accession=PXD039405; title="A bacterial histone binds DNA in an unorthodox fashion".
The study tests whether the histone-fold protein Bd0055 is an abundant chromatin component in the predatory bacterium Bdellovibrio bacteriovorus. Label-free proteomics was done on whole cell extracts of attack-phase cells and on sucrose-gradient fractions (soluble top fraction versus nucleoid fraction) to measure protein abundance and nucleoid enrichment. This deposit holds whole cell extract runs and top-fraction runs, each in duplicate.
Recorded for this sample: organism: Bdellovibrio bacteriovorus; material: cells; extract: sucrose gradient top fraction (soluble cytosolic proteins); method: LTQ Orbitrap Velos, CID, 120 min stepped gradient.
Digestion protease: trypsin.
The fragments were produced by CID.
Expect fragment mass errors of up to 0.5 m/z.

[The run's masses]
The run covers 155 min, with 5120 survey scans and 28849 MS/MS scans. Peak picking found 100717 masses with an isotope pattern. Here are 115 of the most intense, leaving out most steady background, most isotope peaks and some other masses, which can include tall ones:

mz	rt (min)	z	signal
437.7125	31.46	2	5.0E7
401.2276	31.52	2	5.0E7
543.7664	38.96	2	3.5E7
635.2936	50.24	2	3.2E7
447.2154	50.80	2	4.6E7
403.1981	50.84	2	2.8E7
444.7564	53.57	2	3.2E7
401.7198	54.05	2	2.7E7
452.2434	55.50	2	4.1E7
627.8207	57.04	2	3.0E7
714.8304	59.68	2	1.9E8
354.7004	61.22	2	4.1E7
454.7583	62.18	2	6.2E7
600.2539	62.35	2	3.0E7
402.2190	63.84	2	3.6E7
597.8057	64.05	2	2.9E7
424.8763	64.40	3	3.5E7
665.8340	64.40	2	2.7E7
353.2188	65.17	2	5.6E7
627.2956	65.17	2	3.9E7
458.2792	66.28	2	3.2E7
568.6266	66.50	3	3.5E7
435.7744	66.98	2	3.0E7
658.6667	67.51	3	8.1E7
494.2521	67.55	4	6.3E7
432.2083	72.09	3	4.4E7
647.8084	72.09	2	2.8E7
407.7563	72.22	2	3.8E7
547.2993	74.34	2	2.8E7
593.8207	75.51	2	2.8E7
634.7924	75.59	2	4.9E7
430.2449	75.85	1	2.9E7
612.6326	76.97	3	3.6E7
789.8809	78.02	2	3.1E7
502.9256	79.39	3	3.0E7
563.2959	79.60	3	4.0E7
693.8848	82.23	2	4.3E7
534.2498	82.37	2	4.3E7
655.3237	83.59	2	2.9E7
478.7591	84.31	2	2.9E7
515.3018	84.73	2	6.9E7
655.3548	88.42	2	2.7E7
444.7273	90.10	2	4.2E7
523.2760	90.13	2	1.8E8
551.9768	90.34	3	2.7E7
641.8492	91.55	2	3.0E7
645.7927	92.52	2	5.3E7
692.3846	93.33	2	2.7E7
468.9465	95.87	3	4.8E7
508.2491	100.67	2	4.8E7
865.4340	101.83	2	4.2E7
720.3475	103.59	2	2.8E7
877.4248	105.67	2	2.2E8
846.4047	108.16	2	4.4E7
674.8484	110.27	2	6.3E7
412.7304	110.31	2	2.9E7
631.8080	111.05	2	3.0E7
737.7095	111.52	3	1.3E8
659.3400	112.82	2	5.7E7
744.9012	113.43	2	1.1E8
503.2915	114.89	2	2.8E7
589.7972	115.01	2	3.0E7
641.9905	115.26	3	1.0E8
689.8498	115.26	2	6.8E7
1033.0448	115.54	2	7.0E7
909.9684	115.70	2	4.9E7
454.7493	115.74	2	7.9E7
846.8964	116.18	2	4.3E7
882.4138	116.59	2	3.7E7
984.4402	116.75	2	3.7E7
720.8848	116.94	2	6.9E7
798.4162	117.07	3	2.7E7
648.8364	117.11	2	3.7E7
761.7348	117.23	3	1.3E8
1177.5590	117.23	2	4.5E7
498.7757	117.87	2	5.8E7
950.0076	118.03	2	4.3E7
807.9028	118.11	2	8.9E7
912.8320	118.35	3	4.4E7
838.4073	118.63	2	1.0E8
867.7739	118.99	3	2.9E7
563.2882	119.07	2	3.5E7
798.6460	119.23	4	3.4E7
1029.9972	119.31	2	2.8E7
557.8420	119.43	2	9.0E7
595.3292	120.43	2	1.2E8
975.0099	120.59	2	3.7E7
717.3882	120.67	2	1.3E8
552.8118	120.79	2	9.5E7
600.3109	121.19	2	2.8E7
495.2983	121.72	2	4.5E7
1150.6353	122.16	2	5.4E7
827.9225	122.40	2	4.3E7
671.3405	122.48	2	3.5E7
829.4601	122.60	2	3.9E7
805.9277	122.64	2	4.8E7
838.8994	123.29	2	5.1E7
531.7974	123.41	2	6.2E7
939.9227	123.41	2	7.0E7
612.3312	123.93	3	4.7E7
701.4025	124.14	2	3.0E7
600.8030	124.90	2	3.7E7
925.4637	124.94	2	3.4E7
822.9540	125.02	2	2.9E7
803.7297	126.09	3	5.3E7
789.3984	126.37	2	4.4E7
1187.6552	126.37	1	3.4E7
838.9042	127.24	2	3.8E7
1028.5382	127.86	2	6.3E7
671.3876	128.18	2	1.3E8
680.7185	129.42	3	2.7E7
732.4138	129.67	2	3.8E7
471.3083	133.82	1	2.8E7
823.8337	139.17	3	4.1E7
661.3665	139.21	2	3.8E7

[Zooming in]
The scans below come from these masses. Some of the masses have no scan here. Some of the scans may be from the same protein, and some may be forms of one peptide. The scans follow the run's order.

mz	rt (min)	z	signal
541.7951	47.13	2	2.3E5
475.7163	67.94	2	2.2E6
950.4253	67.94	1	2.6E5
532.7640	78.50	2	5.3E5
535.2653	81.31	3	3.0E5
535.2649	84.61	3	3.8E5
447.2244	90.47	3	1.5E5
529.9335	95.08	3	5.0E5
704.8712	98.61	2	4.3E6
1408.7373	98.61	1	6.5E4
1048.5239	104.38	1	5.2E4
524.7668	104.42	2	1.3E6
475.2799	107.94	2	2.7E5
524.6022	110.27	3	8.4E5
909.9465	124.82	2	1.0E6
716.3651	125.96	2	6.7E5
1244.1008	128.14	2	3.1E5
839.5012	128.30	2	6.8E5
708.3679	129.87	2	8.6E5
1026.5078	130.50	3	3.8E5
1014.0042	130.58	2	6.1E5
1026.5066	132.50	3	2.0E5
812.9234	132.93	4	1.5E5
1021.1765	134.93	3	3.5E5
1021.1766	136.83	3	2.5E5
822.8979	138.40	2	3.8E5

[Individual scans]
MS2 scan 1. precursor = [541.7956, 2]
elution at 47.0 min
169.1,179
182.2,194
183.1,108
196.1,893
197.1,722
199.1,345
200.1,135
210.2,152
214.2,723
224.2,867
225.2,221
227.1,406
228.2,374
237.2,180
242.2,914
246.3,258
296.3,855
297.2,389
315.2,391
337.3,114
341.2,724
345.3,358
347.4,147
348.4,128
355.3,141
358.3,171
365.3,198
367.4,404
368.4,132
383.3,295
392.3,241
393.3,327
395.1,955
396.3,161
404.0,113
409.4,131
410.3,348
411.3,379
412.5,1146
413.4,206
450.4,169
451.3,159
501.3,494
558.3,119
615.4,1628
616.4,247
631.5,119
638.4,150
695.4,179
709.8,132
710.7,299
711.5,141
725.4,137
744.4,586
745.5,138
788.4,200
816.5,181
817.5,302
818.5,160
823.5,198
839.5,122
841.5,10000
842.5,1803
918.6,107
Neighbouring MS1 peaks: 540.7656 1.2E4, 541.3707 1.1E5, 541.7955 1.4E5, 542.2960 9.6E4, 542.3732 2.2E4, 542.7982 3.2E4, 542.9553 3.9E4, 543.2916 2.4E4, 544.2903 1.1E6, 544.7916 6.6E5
Rank 1: QIPENPGTVK 0.99
Ions assigned: 214.2 is a2, 224.2 is b2-H2O, 242.2 is b2, 246.3 is y2, 412.5 is y8-H2O^2, 501.3 is y5, 615.4 is y6, 616.4 is y6 13C, 744.4 is y7, 745.5 is y7 13C, 841.5 is y8, 842.5 is y8 13C

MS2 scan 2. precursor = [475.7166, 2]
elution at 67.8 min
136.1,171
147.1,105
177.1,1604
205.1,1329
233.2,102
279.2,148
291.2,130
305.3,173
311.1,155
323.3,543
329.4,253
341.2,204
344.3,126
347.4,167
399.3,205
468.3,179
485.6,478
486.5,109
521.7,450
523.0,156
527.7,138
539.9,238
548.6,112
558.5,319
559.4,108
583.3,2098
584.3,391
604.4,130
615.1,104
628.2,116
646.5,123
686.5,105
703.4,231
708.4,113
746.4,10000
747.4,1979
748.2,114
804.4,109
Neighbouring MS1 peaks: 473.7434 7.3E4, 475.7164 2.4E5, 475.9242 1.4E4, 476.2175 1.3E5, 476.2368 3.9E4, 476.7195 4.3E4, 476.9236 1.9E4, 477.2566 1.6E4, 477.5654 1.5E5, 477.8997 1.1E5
Rank 1: GFYDYSAK 0.99
Ions assigned: 177.1 is a2, 205.1 is b2, 583.3 is y5, 584.3 is y5 13C, 746.4 is y6, 747.4 is y6 13C

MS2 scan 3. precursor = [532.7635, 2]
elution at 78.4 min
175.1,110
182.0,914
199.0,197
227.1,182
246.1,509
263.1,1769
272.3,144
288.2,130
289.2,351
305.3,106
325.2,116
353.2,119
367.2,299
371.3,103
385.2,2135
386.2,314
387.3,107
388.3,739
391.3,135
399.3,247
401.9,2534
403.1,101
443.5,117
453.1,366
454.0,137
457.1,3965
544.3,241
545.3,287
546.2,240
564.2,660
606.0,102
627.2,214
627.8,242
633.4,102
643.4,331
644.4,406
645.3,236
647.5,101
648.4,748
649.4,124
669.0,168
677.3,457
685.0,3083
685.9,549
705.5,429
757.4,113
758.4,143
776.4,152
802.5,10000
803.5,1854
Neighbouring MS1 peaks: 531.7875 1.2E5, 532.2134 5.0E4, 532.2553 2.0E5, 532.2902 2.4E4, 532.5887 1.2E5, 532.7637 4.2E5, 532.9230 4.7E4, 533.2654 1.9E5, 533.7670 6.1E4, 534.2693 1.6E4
Rank 1: DM[+15.9949]PGFIVNR 0.99
Ions assigned: 246.1 is b2-NH3, 263.1 is b2, 289.2 is y2, 388.3 is y3, 399.3 is b4-H2O, 401.9 is y7^2, 564.2 is b5, 648.4 is y5, 677.3 is b6, 705.5 is y6, 802.5 is y7, 803.5 is y7 13C

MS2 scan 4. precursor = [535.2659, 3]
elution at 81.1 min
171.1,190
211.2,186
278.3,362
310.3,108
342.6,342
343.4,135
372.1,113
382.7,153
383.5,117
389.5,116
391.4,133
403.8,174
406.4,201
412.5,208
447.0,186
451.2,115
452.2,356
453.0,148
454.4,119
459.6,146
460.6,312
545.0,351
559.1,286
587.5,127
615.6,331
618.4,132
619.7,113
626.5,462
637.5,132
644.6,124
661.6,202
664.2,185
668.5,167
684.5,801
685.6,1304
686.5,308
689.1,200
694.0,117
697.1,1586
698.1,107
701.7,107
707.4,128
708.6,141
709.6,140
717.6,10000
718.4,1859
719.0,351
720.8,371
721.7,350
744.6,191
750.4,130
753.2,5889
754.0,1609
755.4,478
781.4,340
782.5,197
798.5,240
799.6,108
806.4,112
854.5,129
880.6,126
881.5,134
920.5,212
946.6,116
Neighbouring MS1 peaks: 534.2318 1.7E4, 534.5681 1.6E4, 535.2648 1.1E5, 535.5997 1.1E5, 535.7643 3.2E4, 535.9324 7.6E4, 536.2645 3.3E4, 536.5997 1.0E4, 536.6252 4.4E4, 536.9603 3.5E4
Rank 1: VAGM[+15.9949]HFM[+15.9949]NPVPLMK 0.99
Ions assigned: 278.3 is y2, 460.6 is b8^2, 559.1 is b10^2, 615.6 is y10^2, 684.5 is y6, 689.1 is y11^2, 717.6 is y12^2, 753.2 is y13^2, 798.5 is y7, 799.6 is y7 13C, 920.5 is b8

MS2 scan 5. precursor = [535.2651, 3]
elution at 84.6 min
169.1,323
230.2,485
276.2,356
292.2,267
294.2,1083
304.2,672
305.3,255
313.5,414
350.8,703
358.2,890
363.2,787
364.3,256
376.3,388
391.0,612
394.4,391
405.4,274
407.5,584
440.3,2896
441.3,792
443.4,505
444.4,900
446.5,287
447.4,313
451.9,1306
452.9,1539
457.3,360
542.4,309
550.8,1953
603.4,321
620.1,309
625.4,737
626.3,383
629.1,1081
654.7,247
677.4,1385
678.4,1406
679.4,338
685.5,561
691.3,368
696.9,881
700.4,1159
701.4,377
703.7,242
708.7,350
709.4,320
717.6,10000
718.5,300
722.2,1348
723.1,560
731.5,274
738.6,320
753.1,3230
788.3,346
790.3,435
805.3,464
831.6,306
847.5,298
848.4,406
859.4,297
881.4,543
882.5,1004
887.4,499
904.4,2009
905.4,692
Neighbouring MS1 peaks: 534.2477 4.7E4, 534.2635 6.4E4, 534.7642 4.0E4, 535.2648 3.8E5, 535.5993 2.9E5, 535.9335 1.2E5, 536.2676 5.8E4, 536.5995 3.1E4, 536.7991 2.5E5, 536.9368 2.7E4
Rank 1: VAGM[+15.9949]HFMNPVPLM[+15.9949]K 0.60; alternatively VAGMHFM[+15.9949]NPVPLM[+15.9949]K 0.40
The fragments leave the site open.
Ions assigned, taking the likeliest candidate: 294.2 is y2, 452.9 is b8^2, 550.8 is b10^2, 603.4 is y5, 700.4 is y6, 701.4 is y6 13C, 717.6 is y12^2, 753.1 is y13^2, 790.3 is b7, 904.4 is b8, 905.4 is b8 13C

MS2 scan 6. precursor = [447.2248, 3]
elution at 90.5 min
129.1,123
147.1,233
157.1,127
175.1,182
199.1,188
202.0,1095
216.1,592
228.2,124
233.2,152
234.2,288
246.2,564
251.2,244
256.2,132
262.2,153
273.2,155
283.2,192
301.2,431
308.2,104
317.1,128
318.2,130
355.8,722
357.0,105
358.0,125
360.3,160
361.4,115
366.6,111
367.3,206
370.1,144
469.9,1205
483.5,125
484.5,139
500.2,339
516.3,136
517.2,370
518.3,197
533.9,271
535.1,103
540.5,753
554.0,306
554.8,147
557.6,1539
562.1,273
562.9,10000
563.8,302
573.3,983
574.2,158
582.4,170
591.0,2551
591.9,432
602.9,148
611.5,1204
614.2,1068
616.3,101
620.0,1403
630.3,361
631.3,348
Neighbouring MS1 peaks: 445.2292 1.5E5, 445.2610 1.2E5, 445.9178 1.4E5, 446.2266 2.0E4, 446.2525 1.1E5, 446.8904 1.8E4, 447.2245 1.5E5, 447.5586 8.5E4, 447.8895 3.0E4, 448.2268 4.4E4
Rank 1: TNWDLHGMPIR 0.99
Ions assigned: 216.1 is b2, 355.8 is y6^2, 367.3 is y3-H2O, 500.2 is b4-NH3, 517.2 is b4, 562.9 is y9^2, 573.3 is y5, 574.2 is y5 13C, 620.0 is y10^2, 630.3 is b5

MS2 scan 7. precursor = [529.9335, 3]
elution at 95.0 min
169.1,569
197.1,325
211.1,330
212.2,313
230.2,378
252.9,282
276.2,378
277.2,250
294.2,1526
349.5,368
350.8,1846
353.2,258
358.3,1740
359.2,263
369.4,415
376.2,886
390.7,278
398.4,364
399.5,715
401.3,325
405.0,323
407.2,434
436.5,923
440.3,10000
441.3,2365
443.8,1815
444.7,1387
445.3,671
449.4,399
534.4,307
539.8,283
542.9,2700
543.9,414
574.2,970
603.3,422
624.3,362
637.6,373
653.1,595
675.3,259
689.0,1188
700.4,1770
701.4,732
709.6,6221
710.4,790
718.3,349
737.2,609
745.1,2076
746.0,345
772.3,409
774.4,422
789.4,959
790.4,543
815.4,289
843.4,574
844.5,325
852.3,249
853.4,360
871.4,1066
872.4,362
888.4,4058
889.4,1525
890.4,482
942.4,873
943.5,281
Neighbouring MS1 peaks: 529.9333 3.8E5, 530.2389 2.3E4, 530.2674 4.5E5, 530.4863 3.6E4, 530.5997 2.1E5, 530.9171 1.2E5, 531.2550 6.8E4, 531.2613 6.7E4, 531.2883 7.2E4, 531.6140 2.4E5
Rank 1: VAGMHFMNPVPLM[+15.9949]K 0.99
Ions assigned: 276.2 is y2-H2O, 294.2 is y2, 350.8 is y6^2, 407.2 is y3, 542.9 is b10^2, 603.3 is y5, 700.4 is y6, 701.4 is y6 13C, 709.6 is y12^2, 745.1 is y13^2, 774.4 is b7, 871.4 is b8-NH3, 872.4 is b8-NH3 13C, 888.4 is b8, 889.4 is b8 13C

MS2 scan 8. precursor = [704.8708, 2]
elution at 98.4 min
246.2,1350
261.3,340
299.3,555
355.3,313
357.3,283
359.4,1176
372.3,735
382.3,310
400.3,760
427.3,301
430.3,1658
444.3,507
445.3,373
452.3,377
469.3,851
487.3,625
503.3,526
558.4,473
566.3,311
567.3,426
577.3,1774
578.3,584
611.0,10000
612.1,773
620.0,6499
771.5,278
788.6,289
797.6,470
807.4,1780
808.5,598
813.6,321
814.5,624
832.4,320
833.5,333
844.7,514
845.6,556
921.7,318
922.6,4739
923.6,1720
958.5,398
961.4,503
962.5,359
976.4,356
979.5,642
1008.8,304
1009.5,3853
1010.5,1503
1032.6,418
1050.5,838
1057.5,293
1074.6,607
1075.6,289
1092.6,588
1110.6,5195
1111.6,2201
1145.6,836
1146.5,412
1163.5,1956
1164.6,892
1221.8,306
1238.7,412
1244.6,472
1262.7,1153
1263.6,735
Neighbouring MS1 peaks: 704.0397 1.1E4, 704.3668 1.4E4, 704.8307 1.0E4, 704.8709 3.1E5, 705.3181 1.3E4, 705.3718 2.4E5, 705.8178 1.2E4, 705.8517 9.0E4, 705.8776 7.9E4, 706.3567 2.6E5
Rank 1: GLQTSDETFAIVK 0.99
Ions assigned: 246.2 is y2, 299.3 is b3, 359.4 is y3, 372.3 is a4, 382.3 is b4-H2O, 400.3 is b4, 430.3 is y4, 469.3 is b5-H2O, 487.3 is b5, 577.3 is y5, 578.3 is y5 13C, 611.0 is y11-H2O^2, 620.0 is y11^2, 807.4 is y7, 808.5 is y7 13C, 814.5 is b8-H2O, 832.4 is b8, 922.6 is y8, 923.6 is y8 13C, 961.4 is b9-H2O, 979.5 is b9, 1009.5 is y9, 1010.5 is y9 13C, 1032.6 is b10-H2O, 1050.5 is b10, 1092.6 is y10-H2O, 1110.6 is y10, 1111.6 is y10 13C, 1145.6 is b11-H2O, 1163.5 is b11, 1164.6 is b11 13C, 1238.7 is y11, 1244.6 is b12-H2O, 1262.7 is b12, 1263.6 is b12 13C

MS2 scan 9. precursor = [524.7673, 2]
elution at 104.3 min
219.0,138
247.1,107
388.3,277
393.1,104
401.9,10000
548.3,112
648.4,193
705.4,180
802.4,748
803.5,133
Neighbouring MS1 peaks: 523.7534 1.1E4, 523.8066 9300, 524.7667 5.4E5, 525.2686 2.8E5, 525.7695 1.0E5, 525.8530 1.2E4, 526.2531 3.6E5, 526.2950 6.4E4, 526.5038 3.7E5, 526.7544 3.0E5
Against scan 3, the neutral mass is about 15.99 Da lighter. Shared peaks include that scan's y3, y7 and y7^2. Shifted by that mass: that scan's b2 to 247.1, b5 to 548.3.
Rank 1: DMPGFIVNR 0.99
Ions assigned: 247.1 is b2, 388.3 is y3, 401.9 is y7^2, 548.3 is b5, 802.4 is y7, 803.5 is y7 13C

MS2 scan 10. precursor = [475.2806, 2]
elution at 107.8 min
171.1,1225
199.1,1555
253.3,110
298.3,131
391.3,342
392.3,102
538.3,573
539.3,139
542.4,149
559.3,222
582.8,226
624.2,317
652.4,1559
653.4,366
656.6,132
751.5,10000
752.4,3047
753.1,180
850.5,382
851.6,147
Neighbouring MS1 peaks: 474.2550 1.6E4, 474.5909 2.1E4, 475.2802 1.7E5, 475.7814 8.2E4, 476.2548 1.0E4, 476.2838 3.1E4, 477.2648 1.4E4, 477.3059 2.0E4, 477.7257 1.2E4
Rank 1: VVVNFPFK 0.99
Ions assigned: 171.1 is a2, 199.1 is b2, 391.3 is y3, 392.3 is y3 13C, 538.3 is y4, 539.3 is y4 13C, 542.4 is b5-NH3, 559.3 is b5, 652.4 is y5, 653.4 is y5 13C, 751.5 is y6, 752.4 is y6 13C, 850.5 is y7, 851.6 is y7 13C

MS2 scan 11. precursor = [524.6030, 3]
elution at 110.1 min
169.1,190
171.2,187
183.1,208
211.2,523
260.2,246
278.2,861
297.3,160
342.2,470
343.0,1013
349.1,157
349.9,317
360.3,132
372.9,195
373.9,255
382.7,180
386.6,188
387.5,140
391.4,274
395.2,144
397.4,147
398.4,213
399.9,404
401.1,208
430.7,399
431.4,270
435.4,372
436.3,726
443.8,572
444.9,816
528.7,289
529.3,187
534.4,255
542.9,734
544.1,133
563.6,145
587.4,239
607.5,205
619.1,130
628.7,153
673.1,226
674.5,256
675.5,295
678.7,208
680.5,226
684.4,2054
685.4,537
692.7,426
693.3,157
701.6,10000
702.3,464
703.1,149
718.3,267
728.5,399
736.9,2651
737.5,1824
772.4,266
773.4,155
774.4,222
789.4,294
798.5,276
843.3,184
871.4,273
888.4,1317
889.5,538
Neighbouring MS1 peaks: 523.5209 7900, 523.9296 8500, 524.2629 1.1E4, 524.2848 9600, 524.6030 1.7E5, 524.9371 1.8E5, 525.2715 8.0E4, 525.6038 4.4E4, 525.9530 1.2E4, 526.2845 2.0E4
Relative to scan 7, this peptide measures about 15.99 Da lighter. Recurring here: that scan's b7, b8 and b10^2. Shifted by that mass, divided by the ion's charge: that scan's y2 to 278.2, y3 to 391.4, y5 to 587.4, y6 to 684.4, y6^2 to 343.0.
Rank 1: VAGMHFMNPVPLMK 0.99
Ions assigned: 260.2 is y2-H2O, 278.2 is y2, 343.0 is y6^2, 391.4 is y3, 444.9 is b8^2, 542.9 is b10^2, 587.4 is y5, 607.5 is y10^2, 684.4 is y6, 685.4 is y6 13C, 701.6 is y12^2, 736.9 is y13^2, 774.4 is b7, 798.5 is y7, 888.4 is b8, 889.5 is b8 13C

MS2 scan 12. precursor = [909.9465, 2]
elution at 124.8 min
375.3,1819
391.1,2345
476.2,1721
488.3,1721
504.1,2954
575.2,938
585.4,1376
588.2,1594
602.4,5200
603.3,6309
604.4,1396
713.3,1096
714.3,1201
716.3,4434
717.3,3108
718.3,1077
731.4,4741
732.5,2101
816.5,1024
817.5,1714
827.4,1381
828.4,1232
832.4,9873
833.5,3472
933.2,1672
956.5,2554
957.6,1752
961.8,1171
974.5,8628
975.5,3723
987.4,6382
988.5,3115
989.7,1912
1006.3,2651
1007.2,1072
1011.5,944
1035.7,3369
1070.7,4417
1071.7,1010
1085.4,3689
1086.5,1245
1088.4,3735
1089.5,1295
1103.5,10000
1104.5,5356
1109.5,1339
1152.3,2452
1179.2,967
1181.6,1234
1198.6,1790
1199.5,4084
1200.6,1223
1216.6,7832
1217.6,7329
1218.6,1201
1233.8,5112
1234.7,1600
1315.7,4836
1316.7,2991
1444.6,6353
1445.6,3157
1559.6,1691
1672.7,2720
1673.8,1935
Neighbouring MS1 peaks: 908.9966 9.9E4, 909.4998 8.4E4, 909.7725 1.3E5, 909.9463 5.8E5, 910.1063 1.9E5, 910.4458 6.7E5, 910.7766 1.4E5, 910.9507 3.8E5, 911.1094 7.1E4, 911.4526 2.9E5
Rank 1: DC[+57.0215]DIVIEAATENIDLK 0.99
Ions assigned: 375.3 is y3, 391.1 is b3, 476.2 is a4, 488.3 is y4, 504.1 is b4, 575.2 is a5, 585.4 is y5-NH3 or b5-H2O, 602.4 is y5, 603.3 is b5, 604.4 is b5 13C, 713.3 is y6-H2O, 716.3 is b6, 731.4 is y6, 732.5 is y6 13C, 827.4 is b7-H2O, 832.4 is y7, 833.5 is y7 13C, 956.5 is y9-H2O, 957.6 is y9-H2O 13C, 974.5 is y9, 975.5 is y9 13C, 987.4 is b9, 988.5 is b9 13C, 1088.4 is b10, 1089.5 is b10 13C, 1103.5 is y10, 1104.5 is y10 13C, 1198.6 is y11-H2O, 1199.5 is b11-H2O, 1200.6 is b11-H2O 13C, 1216.6 is y11, 1217.6 is y11 13C, 1315.7 is y12, 1316.7 is y12 13C, 1444.6 is b13, 1445.6 is b13 13C, 1559.6 is b14, 1672.7 is b15, 1673.8 is b15 13C

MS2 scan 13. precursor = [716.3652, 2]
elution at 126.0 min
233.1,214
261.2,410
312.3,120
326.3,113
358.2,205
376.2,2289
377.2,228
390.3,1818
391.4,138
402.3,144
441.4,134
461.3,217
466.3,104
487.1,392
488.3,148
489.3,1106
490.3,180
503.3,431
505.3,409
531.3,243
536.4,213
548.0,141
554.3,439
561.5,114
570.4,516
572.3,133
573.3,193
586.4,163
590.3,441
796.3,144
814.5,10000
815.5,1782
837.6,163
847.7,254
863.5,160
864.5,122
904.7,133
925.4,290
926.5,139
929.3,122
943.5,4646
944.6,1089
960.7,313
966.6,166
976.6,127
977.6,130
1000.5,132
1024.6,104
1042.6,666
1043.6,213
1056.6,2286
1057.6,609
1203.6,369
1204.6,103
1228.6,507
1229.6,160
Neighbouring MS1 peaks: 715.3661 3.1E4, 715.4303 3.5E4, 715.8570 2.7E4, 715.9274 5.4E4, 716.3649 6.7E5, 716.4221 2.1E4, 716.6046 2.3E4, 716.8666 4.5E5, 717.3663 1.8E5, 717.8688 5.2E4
Rank 1: DIM[+15.9949]IEPVDIWGK 0.99
Ions assigned: 358.2 is b3-H2O, 376.2 is b3, 377.2 is b3 13C, 390.3 is y3, 391.4 is y3 13C, 461.3 is a4, 489.3 is b4, 490.3 is b4 13C, 503.3 is y4, 590.3 is a5, 814.5 is y7, 815.5 is y7 13C, 925.4 is y8-H2O, 943.5 is y8, 944.6 is y8 13C, 1042.6 is b9, 1043.6 is b9 13C, 1056.6 is y9, 1057.6 is y9 13C, 1203.6 is y10, 1204.6 is y10 13C, 1228.6 is b10, 1229.6 is b10 13C

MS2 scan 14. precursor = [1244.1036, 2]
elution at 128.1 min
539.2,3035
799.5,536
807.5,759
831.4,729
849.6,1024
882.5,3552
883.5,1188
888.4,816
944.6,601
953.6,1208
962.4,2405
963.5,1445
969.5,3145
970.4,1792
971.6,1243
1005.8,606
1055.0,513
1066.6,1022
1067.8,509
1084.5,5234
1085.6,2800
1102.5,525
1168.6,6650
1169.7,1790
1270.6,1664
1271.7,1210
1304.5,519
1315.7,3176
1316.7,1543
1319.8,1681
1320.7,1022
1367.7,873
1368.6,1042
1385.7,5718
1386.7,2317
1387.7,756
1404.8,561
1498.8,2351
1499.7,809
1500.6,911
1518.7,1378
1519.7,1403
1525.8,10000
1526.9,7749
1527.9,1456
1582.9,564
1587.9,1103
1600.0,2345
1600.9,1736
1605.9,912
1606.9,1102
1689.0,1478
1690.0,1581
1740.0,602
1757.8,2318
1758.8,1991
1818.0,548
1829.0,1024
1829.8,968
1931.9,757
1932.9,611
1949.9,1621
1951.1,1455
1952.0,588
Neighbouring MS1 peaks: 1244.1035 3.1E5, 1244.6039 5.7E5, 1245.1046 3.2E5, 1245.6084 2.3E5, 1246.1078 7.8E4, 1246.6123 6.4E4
Rank 1: MIVSDIAGTTIDSVDSPFVYNDK 0.99
Ions assigned: 539.2 is y4, 882.5 is y7, 883.5 is y7 13C, 888.4 is b9, 969.5 is y8, 970.4 is y8 13C, 1066.6 is y9-H2O, 1084.5 is y9, 1085.6 is y9 13C, 1102.5 is b11, 1270.6 is y11, 1271.7 is y11 13C, 1368.6 is y12-NH3, 1385.7 is y12, 1386.7 is y12 13C, 1498.8 is y13, 1499.7 is y13 13C, 1518.7 is b15, 1519.7 is b15 13C, 1587.9 is b16-H2O, 1600.0 is y14, 1600.9 is y14 13C, 1605.9 is b16, 1606.9 is b16 13C, 1740.0 is y16-H2O, 1757.8 is y16, 1758.8 is y16 13C, 1829.0 is y17, 1829.8 is y17 13C, 1931.9 is b19-NH3, 1932.9 is b19-NH3 13C

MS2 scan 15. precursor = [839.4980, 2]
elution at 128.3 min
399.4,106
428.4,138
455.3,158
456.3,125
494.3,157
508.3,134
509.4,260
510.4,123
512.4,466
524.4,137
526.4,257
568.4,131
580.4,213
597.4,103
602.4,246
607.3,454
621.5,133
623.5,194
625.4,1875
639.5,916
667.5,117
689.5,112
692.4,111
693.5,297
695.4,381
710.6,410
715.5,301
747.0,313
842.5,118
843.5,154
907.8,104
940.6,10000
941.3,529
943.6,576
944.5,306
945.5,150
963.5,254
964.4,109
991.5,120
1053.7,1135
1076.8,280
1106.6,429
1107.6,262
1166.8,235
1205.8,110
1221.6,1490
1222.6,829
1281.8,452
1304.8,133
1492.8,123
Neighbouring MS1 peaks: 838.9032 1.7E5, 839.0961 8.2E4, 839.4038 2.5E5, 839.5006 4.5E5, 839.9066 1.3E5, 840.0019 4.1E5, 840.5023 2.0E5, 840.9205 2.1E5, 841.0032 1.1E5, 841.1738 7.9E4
Rank 1: LIAVDLLPGAIEVAQR 0.99
Ions assigned: 512.4 is b5, 602.4 is y5, 607.3 is b6-H2O, 625.4 is b6, 710.6 is a7, 715.5 is y6, 940.6 is y9, 963.5 is b10, 964.4 is b10 13C, 1053.7 is y10, 1076.8 is b11, 1166.8 is y11, 1205.8 is b12, 1281.8 is y12

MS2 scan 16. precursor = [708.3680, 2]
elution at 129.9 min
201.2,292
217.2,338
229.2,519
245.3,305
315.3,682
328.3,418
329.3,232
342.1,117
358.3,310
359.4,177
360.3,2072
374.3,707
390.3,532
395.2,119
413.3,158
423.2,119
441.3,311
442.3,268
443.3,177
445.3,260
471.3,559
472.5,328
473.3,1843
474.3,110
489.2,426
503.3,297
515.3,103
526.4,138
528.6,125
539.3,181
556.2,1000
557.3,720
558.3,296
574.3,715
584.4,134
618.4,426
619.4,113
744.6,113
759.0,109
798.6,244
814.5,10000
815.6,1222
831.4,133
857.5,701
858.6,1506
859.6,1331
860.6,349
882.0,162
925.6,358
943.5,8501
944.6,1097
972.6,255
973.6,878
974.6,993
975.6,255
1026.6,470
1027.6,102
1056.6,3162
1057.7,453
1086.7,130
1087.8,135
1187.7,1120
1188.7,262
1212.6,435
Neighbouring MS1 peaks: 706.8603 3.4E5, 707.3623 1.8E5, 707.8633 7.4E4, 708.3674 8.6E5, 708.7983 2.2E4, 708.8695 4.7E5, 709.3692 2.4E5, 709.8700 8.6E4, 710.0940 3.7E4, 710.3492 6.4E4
Against scan 13, the neutral mass is about 15.99 Da lighter. The peaks in common include that scan's y3, y4, y7, y8 and y9. Shifted by that mass: that scan's b3 to 360.3, b4 to 473.3, b9 to 1026.6, b10 to 1212.6, y10 to 1187.7.
Rank 1: DIMIEPVDIWGK 0.99
Ions assigned: 201.2 is a2, 229.2 is b2, 360.3 is b3, 390.3 is y3, 445.3 is a4, 473.3 is b4, 474.3 is b4 13C, 503.3 is y4, 574.3 is a5, 618.4 is y5, 619.4 is y5 13C, 798.6 is b7, 814.5 is y7, 815.6 is y7 13C, 925.6 is y8-H2O, 943.5 is y8, 944.6 is y8 13C, 1026.6 is b9, 1027.6 is b9 13C, 1056.6 is y9, 1057.7 is y9 13C, 1187.7 is y10, 1188.7 is y10 13C, 1212.6 is b10

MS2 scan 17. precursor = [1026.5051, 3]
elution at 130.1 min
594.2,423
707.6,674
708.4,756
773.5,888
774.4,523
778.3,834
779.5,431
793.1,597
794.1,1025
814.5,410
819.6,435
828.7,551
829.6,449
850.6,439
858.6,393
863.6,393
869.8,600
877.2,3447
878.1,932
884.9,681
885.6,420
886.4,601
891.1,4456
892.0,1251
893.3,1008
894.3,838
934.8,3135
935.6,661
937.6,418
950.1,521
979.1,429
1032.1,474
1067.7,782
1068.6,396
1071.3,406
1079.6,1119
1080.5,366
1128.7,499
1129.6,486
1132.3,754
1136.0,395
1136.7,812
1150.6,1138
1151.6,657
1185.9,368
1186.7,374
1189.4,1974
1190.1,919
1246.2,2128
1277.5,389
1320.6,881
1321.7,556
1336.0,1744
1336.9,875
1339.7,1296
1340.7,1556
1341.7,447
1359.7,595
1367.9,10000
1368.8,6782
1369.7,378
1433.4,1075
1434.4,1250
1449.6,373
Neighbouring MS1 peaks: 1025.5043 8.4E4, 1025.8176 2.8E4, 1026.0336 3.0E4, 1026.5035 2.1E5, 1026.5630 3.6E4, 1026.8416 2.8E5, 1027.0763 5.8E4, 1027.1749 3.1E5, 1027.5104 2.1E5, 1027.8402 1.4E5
Rank 1: VLMPM[+15.9949]INEAVYTLHEGIASVDAIDNAM[+15.9949]K 0.70; alternatively VLM[+15.9949]PMINEAVYTLHEGIASVDAIDNAM[+15.9949]K 0.30
The fragments leave the site open.
Ions assigned, taking the likeliest candidate: 594.2 is y5, 778.3 is y7, 794.1 is y15^2, 850.6 is y16^2, 893.3 is y8, 1032.1 is y19^2, 1067.7 is y20^2, 1079.6 is y10, 1080.5 is y10 13C, 1132.3 is y21^2, 1150.6 is y11, 1151.6 is y11 13C, 1189.4 is y22^2, 1277.5 is b11, 1320.6 is y13, 1321.7 is y13 13C, 1367.9 is y25^2, 1433.4 is y26^2, 1449.6 is y14

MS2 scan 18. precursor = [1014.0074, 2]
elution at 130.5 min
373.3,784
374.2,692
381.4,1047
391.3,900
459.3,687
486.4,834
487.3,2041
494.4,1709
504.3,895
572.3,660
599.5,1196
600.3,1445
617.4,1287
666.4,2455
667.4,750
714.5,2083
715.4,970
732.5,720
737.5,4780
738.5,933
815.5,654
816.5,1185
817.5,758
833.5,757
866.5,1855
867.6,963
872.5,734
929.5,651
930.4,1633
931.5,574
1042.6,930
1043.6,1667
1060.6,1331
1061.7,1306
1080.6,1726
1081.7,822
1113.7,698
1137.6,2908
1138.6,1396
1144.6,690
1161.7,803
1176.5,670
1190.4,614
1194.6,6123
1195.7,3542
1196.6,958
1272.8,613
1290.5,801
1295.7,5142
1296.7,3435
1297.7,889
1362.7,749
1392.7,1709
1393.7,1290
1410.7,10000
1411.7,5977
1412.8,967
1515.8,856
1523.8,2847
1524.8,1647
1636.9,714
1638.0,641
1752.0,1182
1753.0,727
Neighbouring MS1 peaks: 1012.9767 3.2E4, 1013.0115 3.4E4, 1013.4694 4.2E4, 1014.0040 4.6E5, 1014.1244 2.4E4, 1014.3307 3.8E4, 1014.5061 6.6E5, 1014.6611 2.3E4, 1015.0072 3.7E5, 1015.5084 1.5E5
Rank 1: QFDLIDTGGITEAGDIFSK 0.99
Ions assigned: 373.3 is b3-H2O, 381.4 is y3, 391.3 is b3, 486.4 is b4-H2O, 487.3 is b4-NH3, 494.4 is y4, 504.3 is b4, 599.5 is b5-H2O, 600.3 is b5-NH3, 617.4 is b5, 666.4 is y6, 667.4 is y6 13C, 714.5 is b6-H2O, 732.5 is b6, 737.5 is y7, 738.5 is y7 13C, 815.5 is b7-H2O, 816.5 is b7-NH3, 817.5 is b7-NH3 13C, 833.5 is b7, 866.5 is y8, 867.6 is y8 13C, 872.5 is b8-H2O, 929.5 is b9-H2O, 930.4 is b9-NH3, 931.5 is b9-NH3 13C, 1042.6 is b10-H2O, 1043.6 is b10-NH3, 1060.6 is b10, 1080.6 is y10, 1081.7 is y10 13C, 1137.6 is y11, 1138.6 is y11 13C, 1144.6 is b11-NH3, 1161.7 is b11, 1176.5 is y12-H2O, 1194.6 is y12, 1195.7 is y12 13C, 1295.7 is y13, 1296.7 is y13 13C, 1392.7 is y14-H2O, 1410.7 is y14, 1411.7 is y14 13C, 1515.8 is b15-H2O, 1523.8 is y15, 1524.8 is y15 13C, 1636.9 is y16, 1638.0 is y16 13C, 1752.0 is y17, 1753.0 is y17 13C

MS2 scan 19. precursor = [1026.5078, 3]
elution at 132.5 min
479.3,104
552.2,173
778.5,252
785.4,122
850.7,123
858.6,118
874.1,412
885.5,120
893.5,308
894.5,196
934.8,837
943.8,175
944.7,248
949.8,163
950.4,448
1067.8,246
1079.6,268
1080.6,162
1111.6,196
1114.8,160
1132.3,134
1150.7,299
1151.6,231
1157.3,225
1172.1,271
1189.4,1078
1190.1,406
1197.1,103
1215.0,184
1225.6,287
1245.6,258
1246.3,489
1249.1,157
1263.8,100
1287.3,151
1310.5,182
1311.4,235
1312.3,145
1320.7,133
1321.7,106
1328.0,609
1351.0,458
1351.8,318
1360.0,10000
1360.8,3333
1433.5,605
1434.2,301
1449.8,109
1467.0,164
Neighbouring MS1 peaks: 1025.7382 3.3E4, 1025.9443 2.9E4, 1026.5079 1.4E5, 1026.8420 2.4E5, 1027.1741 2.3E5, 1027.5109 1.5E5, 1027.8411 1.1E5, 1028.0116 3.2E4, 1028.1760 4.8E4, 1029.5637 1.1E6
Rank 1: VLM[+15.9949]PMINEAVYTLHEGIASVDAIDNAM[+15.9949]K 0.90; alternatively VLMPM[+15.9949]INEAVYTLHEGIASVDAIDNAM[+15.9949]K 0.10
The fragments leave the site open.
Ions assigned, taking the likeliest candidate: 778.5 is y7, 893.5 is y8, 894.5 is y8 13C, 944.7 is b8, 1067.8 is y20^2, 1079.6 is y10, 1080.6 is y10 13C, 1189.4 is y22^2, 1311.4 is y24^2, 1360.0 is y25^2, 1433.5 is y26^2, 1449.8 is y14

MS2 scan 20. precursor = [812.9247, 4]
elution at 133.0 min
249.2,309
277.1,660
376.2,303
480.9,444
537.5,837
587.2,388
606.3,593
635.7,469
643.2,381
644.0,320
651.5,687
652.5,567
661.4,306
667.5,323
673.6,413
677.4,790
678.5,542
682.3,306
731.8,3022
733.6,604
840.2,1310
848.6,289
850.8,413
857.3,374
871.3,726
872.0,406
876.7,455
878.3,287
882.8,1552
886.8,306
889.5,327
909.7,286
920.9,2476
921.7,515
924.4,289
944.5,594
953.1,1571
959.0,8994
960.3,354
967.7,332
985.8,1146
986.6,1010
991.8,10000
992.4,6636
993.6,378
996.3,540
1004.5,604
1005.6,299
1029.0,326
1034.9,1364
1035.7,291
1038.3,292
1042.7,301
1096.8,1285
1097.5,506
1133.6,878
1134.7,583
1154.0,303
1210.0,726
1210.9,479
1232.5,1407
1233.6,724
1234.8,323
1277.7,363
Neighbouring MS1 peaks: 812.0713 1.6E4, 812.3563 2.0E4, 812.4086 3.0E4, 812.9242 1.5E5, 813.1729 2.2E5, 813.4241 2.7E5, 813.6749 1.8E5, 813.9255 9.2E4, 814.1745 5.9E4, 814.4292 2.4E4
Rank 1: FEVNNQVLIPRPETEHIVEDVLAWASDK 0.99
Ions assigned: 249.2 is a2, 277.1 is b2, 376.2 is b3, 606.3 is y5, 677.4 is y6, 731.8 is y19^3, 840.2 is y22^3, 882.8 is y23^3, 889.5 is y8, 920.9 is y24^3, 944.5 is b8, 959.0 is y25^3, 991.8 is y26^3, 1004.5 is y9, 1005.6 is y9 13C, 1034.9 is y27^3 or b27^3, 1096.8 is y19^2, 1133.6 is y10, 1134.7 is y10 13C, 1232.5 is y11, 1233.6 is y11 13C

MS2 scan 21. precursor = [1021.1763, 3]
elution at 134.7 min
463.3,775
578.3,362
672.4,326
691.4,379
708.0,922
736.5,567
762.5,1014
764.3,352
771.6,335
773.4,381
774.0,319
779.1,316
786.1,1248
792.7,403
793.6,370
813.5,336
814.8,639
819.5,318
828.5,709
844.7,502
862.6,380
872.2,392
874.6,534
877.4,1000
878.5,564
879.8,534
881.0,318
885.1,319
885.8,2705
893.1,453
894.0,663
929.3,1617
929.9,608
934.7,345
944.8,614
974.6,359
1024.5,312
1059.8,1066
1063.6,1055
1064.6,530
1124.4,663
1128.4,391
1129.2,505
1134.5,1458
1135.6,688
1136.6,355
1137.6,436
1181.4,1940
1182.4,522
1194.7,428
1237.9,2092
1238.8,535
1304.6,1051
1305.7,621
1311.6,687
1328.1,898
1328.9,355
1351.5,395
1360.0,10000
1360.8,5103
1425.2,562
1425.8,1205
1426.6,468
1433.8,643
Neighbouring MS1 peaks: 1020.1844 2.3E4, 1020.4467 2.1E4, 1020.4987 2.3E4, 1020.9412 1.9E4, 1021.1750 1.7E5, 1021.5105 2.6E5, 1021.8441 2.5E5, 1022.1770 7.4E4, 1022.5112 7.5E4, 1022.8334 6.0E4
Relative to scan 19, the neutral mass is about 15.99 Da lighter. The peaks in common include that scan's y25^2. Moved by the same mass, divided by the ion's charge: that scan's y7 to 762.5, y8 to 877.4, y10 to 1063.6, y14 to 1433.8, y20^2 to 1059.8.
Rank 1: VLMPM[+15.9949]INEAVYTLHEGIASVDAIDNAMK 0.80; alternatively VLM[+15.9949]PMINEAVYTLHEGIASVDAIDNAMK 0.15
The fragments leave the site open.
Ions assigned, taking the likeliest candidate: 463.3 is y4, 578.3 is y5, 691.4 is y6, 762.5 is y7, 786.1 is y15^2, 877.4 is y8, 878.5 is y8 13C, 893.1 is y17^2, 974.6 is y18^2, 1059.8 is y20^2, 1063.6 is y10, 1064.6 is y10 13C, 1134.5 is y11, 1135.6 is y11 13C, 1181.4 is y22^2, 1237.9 is y23^2, 1304.6 is y13, 1305.7 is y13 13C, 1360.0 is y25^2, 1425.2 is y26^2, 1433.8 is y14

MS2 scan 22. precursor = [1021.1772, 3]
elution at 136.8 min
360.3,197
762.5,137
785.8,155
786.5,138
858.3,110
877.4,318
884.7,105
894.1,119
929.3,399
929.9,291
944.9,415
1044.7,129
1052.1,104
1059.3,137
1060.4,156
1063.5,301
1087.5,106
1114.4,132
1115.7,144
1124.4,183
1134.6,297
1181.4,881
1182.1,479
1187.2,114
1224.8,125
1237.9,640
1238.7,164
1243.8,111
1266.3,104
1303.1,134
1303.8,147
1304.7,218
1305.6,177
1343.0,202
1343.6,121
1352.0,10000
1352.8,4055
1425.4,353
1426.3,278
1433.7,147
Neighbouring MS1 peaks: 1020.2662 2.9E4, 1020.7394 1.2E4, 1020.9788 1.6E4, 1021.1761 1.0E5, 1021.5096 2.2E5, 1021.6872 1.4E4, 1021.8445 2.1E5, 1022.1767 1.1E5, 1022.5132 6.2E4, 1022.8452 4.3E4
Compared with scan 19, the neutral mass is about 15.99 Da lighter. Shifted by that mass, divided by the ion's charge: that scan's y8 to 877.4, y10 to 1063.5, y14 to 1433.7, y22^2 to 1181.4, y25^2 to 1352.0.
Rank 1: VLM[+15.9949]PMINEAVYTLHEGIASVDAIDNAMK 0.98
Ions assigned: 877.4 is y8, 1063.5 is y10, 1134.6 is y11, 1181.4 is y22^2, 1237.9 is y23^2, 1304.7 is y13, 1305.6 is y13 13C, 1352.0 is y25^2, 1425.4 is y26^2, 1433.7 is y14

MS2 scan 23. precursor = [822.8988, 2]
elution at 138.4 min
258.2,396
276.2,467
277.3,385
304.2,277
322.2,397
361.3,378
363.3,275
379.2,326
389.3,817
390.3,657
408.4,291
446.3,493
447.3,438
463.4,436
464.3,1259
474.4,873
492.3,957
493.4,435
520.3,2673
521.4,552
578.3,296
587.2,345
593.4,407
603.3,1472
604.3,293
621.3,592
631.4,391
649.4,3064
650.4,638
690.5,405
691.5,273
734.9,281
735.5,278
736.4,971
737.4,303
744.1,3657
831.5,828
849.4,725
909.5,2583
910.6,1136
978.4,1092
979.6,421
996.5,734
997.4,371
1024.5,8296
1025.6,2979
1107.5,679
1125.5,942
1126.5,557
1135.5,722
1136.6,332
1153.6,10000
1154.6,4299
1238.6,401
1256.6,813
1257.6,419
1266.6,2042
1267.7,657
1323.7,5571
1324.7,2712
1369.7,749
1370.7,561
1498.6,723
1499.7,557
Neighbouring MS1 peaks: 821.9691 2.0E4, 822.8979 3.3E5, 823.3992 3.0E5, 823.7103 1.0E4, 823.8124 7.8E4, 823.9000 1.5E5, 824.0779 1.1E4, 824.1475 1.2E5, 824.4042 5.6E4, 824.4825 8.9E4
Rank 1: TGYGLEDLFEMIEK 0.99
Ions assigned: 258.2 is y2-H2O, 276.2 is y2, 304.2 is b3-H2O, 322.2 is b3, 361.3 is b4-H2O, 379.2 is b4, 389.3 is y3, 464.3 is a5, 474.4 is b5-H2O, 492.3 is b5, 520.3 is y4, 521.4 is y4 13C, 593.4 is a6, 603.3 is b6-H2O, 621.3 is b6, 631.4 is y5-H2O, 649.4 is y5, 650.4 is y5 13C, 736.4 is b7, 737.4 is b7 13C, 744.1 is y12^2, 831.5 is b8-H2O, 849.4 is b8, 909.5 is y7, 910.6 is y7 13C, 978.4 is b9-H2O, 979.6 is b9-H2O 13C, 996.5 is b9, 997.4 is b9 13C, 1024.5 is y8, 1025.6 is y8 13C, 1107.5 is b10-H2O, 1125.5 is b10, 1126.5 is b10 13C, 1135.5 is y9-H2O, 1153.6 is y9, 1154.6 is y9 13C, 1238.6 is b11-H2O, 1256.6 is b11, 1257.6 is b11 13C, 1266.6 is y10, 1267.7 is y10 13C, 1323.7 is y11, 1324.7 is y11 13C, 1369.7 is b12, 1370.7 is b12 13C, 1498.6 is b13, 1499.7 is b13 13C

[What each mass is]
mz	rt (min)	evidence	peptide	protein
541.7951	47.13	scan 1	QIPENPGTVK	engA
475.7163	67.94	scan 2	GFYDYSAK	3-hydroxybutyryl-CoA dehydrogenase (Q6MM00)
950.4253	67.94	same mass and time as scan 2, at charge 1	GFYDYSAK	3-hydroxybutyryl-CoA dehydrogenase (Q6MM00)
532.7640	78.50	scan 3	DM[+15.9949]PGFIVNR	3-hydroxybutyryl-CoA dehydrogenase (Q6MM00)
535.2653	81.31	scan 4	VAGM[+15.9949]HFM[+15.9949]NPVPLMK	3-hydroxybutyryl-CoA dehydrogenase (Q6MM00)
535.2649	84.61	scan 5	VAGM[+15.9949]HFMNPVPLM[+15.9949]K (site uncertain)	3-hydroxybutyryl-CoA dehydrogenase (Q6MM00)
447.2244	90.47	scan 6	TNWDLHGMPIR	engA
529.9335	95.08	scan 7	VAGMHFMNPVPLM[+15.9949]K	3-hydroxybutyryl-CoA dehydrogenase (Q6MM00)
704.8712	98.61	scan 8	GLQTSDETFAIVK	3-hydroxybutyryl-CoA dehydrogenase (Q6MM00)
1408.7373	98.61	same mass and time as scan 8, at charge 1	GLQTSDETFAIVK	3-hydroxybutyryl-CoA dehydrogenase (Q6MM00)
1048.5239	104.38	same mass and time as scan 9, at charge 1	DMPGFIVNR	3-hydroxybutyryl-CoA dehydrogenase (Q6MM00)
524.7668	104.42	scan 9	DMPGFIVNR	3-hydroxybutyryl-CoA dehydrogenase (Q6MM00)
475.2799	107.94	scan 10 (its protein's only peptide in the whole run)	VVVNFPFK	PilZ domain-containing protein (Q6MJQ3) (rests on one peptide)
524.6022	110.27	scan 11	VAGMHFMNPVPLMK	3-hydroxybutyryl-CoA dehydrogenase (Q6MM00)
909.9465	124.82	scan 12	DC[+57.0215]DIVIEAATENIDLK	3-hydroxybutyryl-CoA dehydrogenase (Q6MM00)
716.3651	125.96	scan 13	DIM[+15.9949]IEPVDIWGK	engA
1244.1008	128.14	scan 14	MIVSDIAGTTIDSVDSPFVYNDK	engA
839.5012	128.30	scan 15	LIAVDLLPGAIEVAQR	hemK
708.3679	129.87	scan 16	DIMIEPVDIWGK	engA
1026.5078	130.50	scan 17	VLMPM[+15.9949]INEAVYTLHEGIASVDAIDNAM[+15.9949]K (site uncertain)	3-hydroxybutyryl-CoA dehydrogenase (Q6MM00)
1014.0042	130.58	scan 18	QFDLIDTGGITEAGDIFSK	engA
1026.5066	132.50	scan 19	VLM[+15.9949]PMINEAVYTLHEGIASVDAIDNAM[+15.9949]K (site uncertain)	3-hydroxybutyryl-CoA dehydrogenase (Q6MM00)
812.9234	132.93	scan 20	FEVNNQVLIPRPETEHIVEDVLAWASDK	hemK
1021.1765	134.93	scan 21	VLMPM[+15.9949]INEAVYTLHEGIASVDAIDNAMK (site uncertain)	3-hydroxybutyryl-CoA dehydrogenase (Q6MM00)
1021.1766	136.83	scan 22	VLM[+15.9949]PMINEAVYTLHEGIASVDAIDNAMK	3-hydroxybutyryl-CoA dehydrogenase (Q6MM00)
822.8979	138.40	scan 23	TGYGLEDLFEMIEK	engA

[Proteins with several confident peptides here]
- Scans 1, 6, 13, 14, 16, 18 and 23: 6 peptides of GTPase Der (engA, Q6MLR3). These scans cover residues 47-77, 169-178, 206-228, 338-351 and 425-435 of its 449 residues.
- Scans 2, 3, 4, 5, 7, 8, 9, 11, 12, 17, 19, 21 and 22: 6 peptides of 3-hydroxybutyryl-CoA dehydrogenase (Bd1850, Q6MM00). These scans cover residues 82-97, 136-149, 156-168, 184-220 and 279-286 of its 286 residues.
- Scans 15 and 20: 2 peptides of Release factor glutamine methyltransferase (hemK, Q6MRK8). These scans cover residues 84-111 and 140-155 of its 293 residues.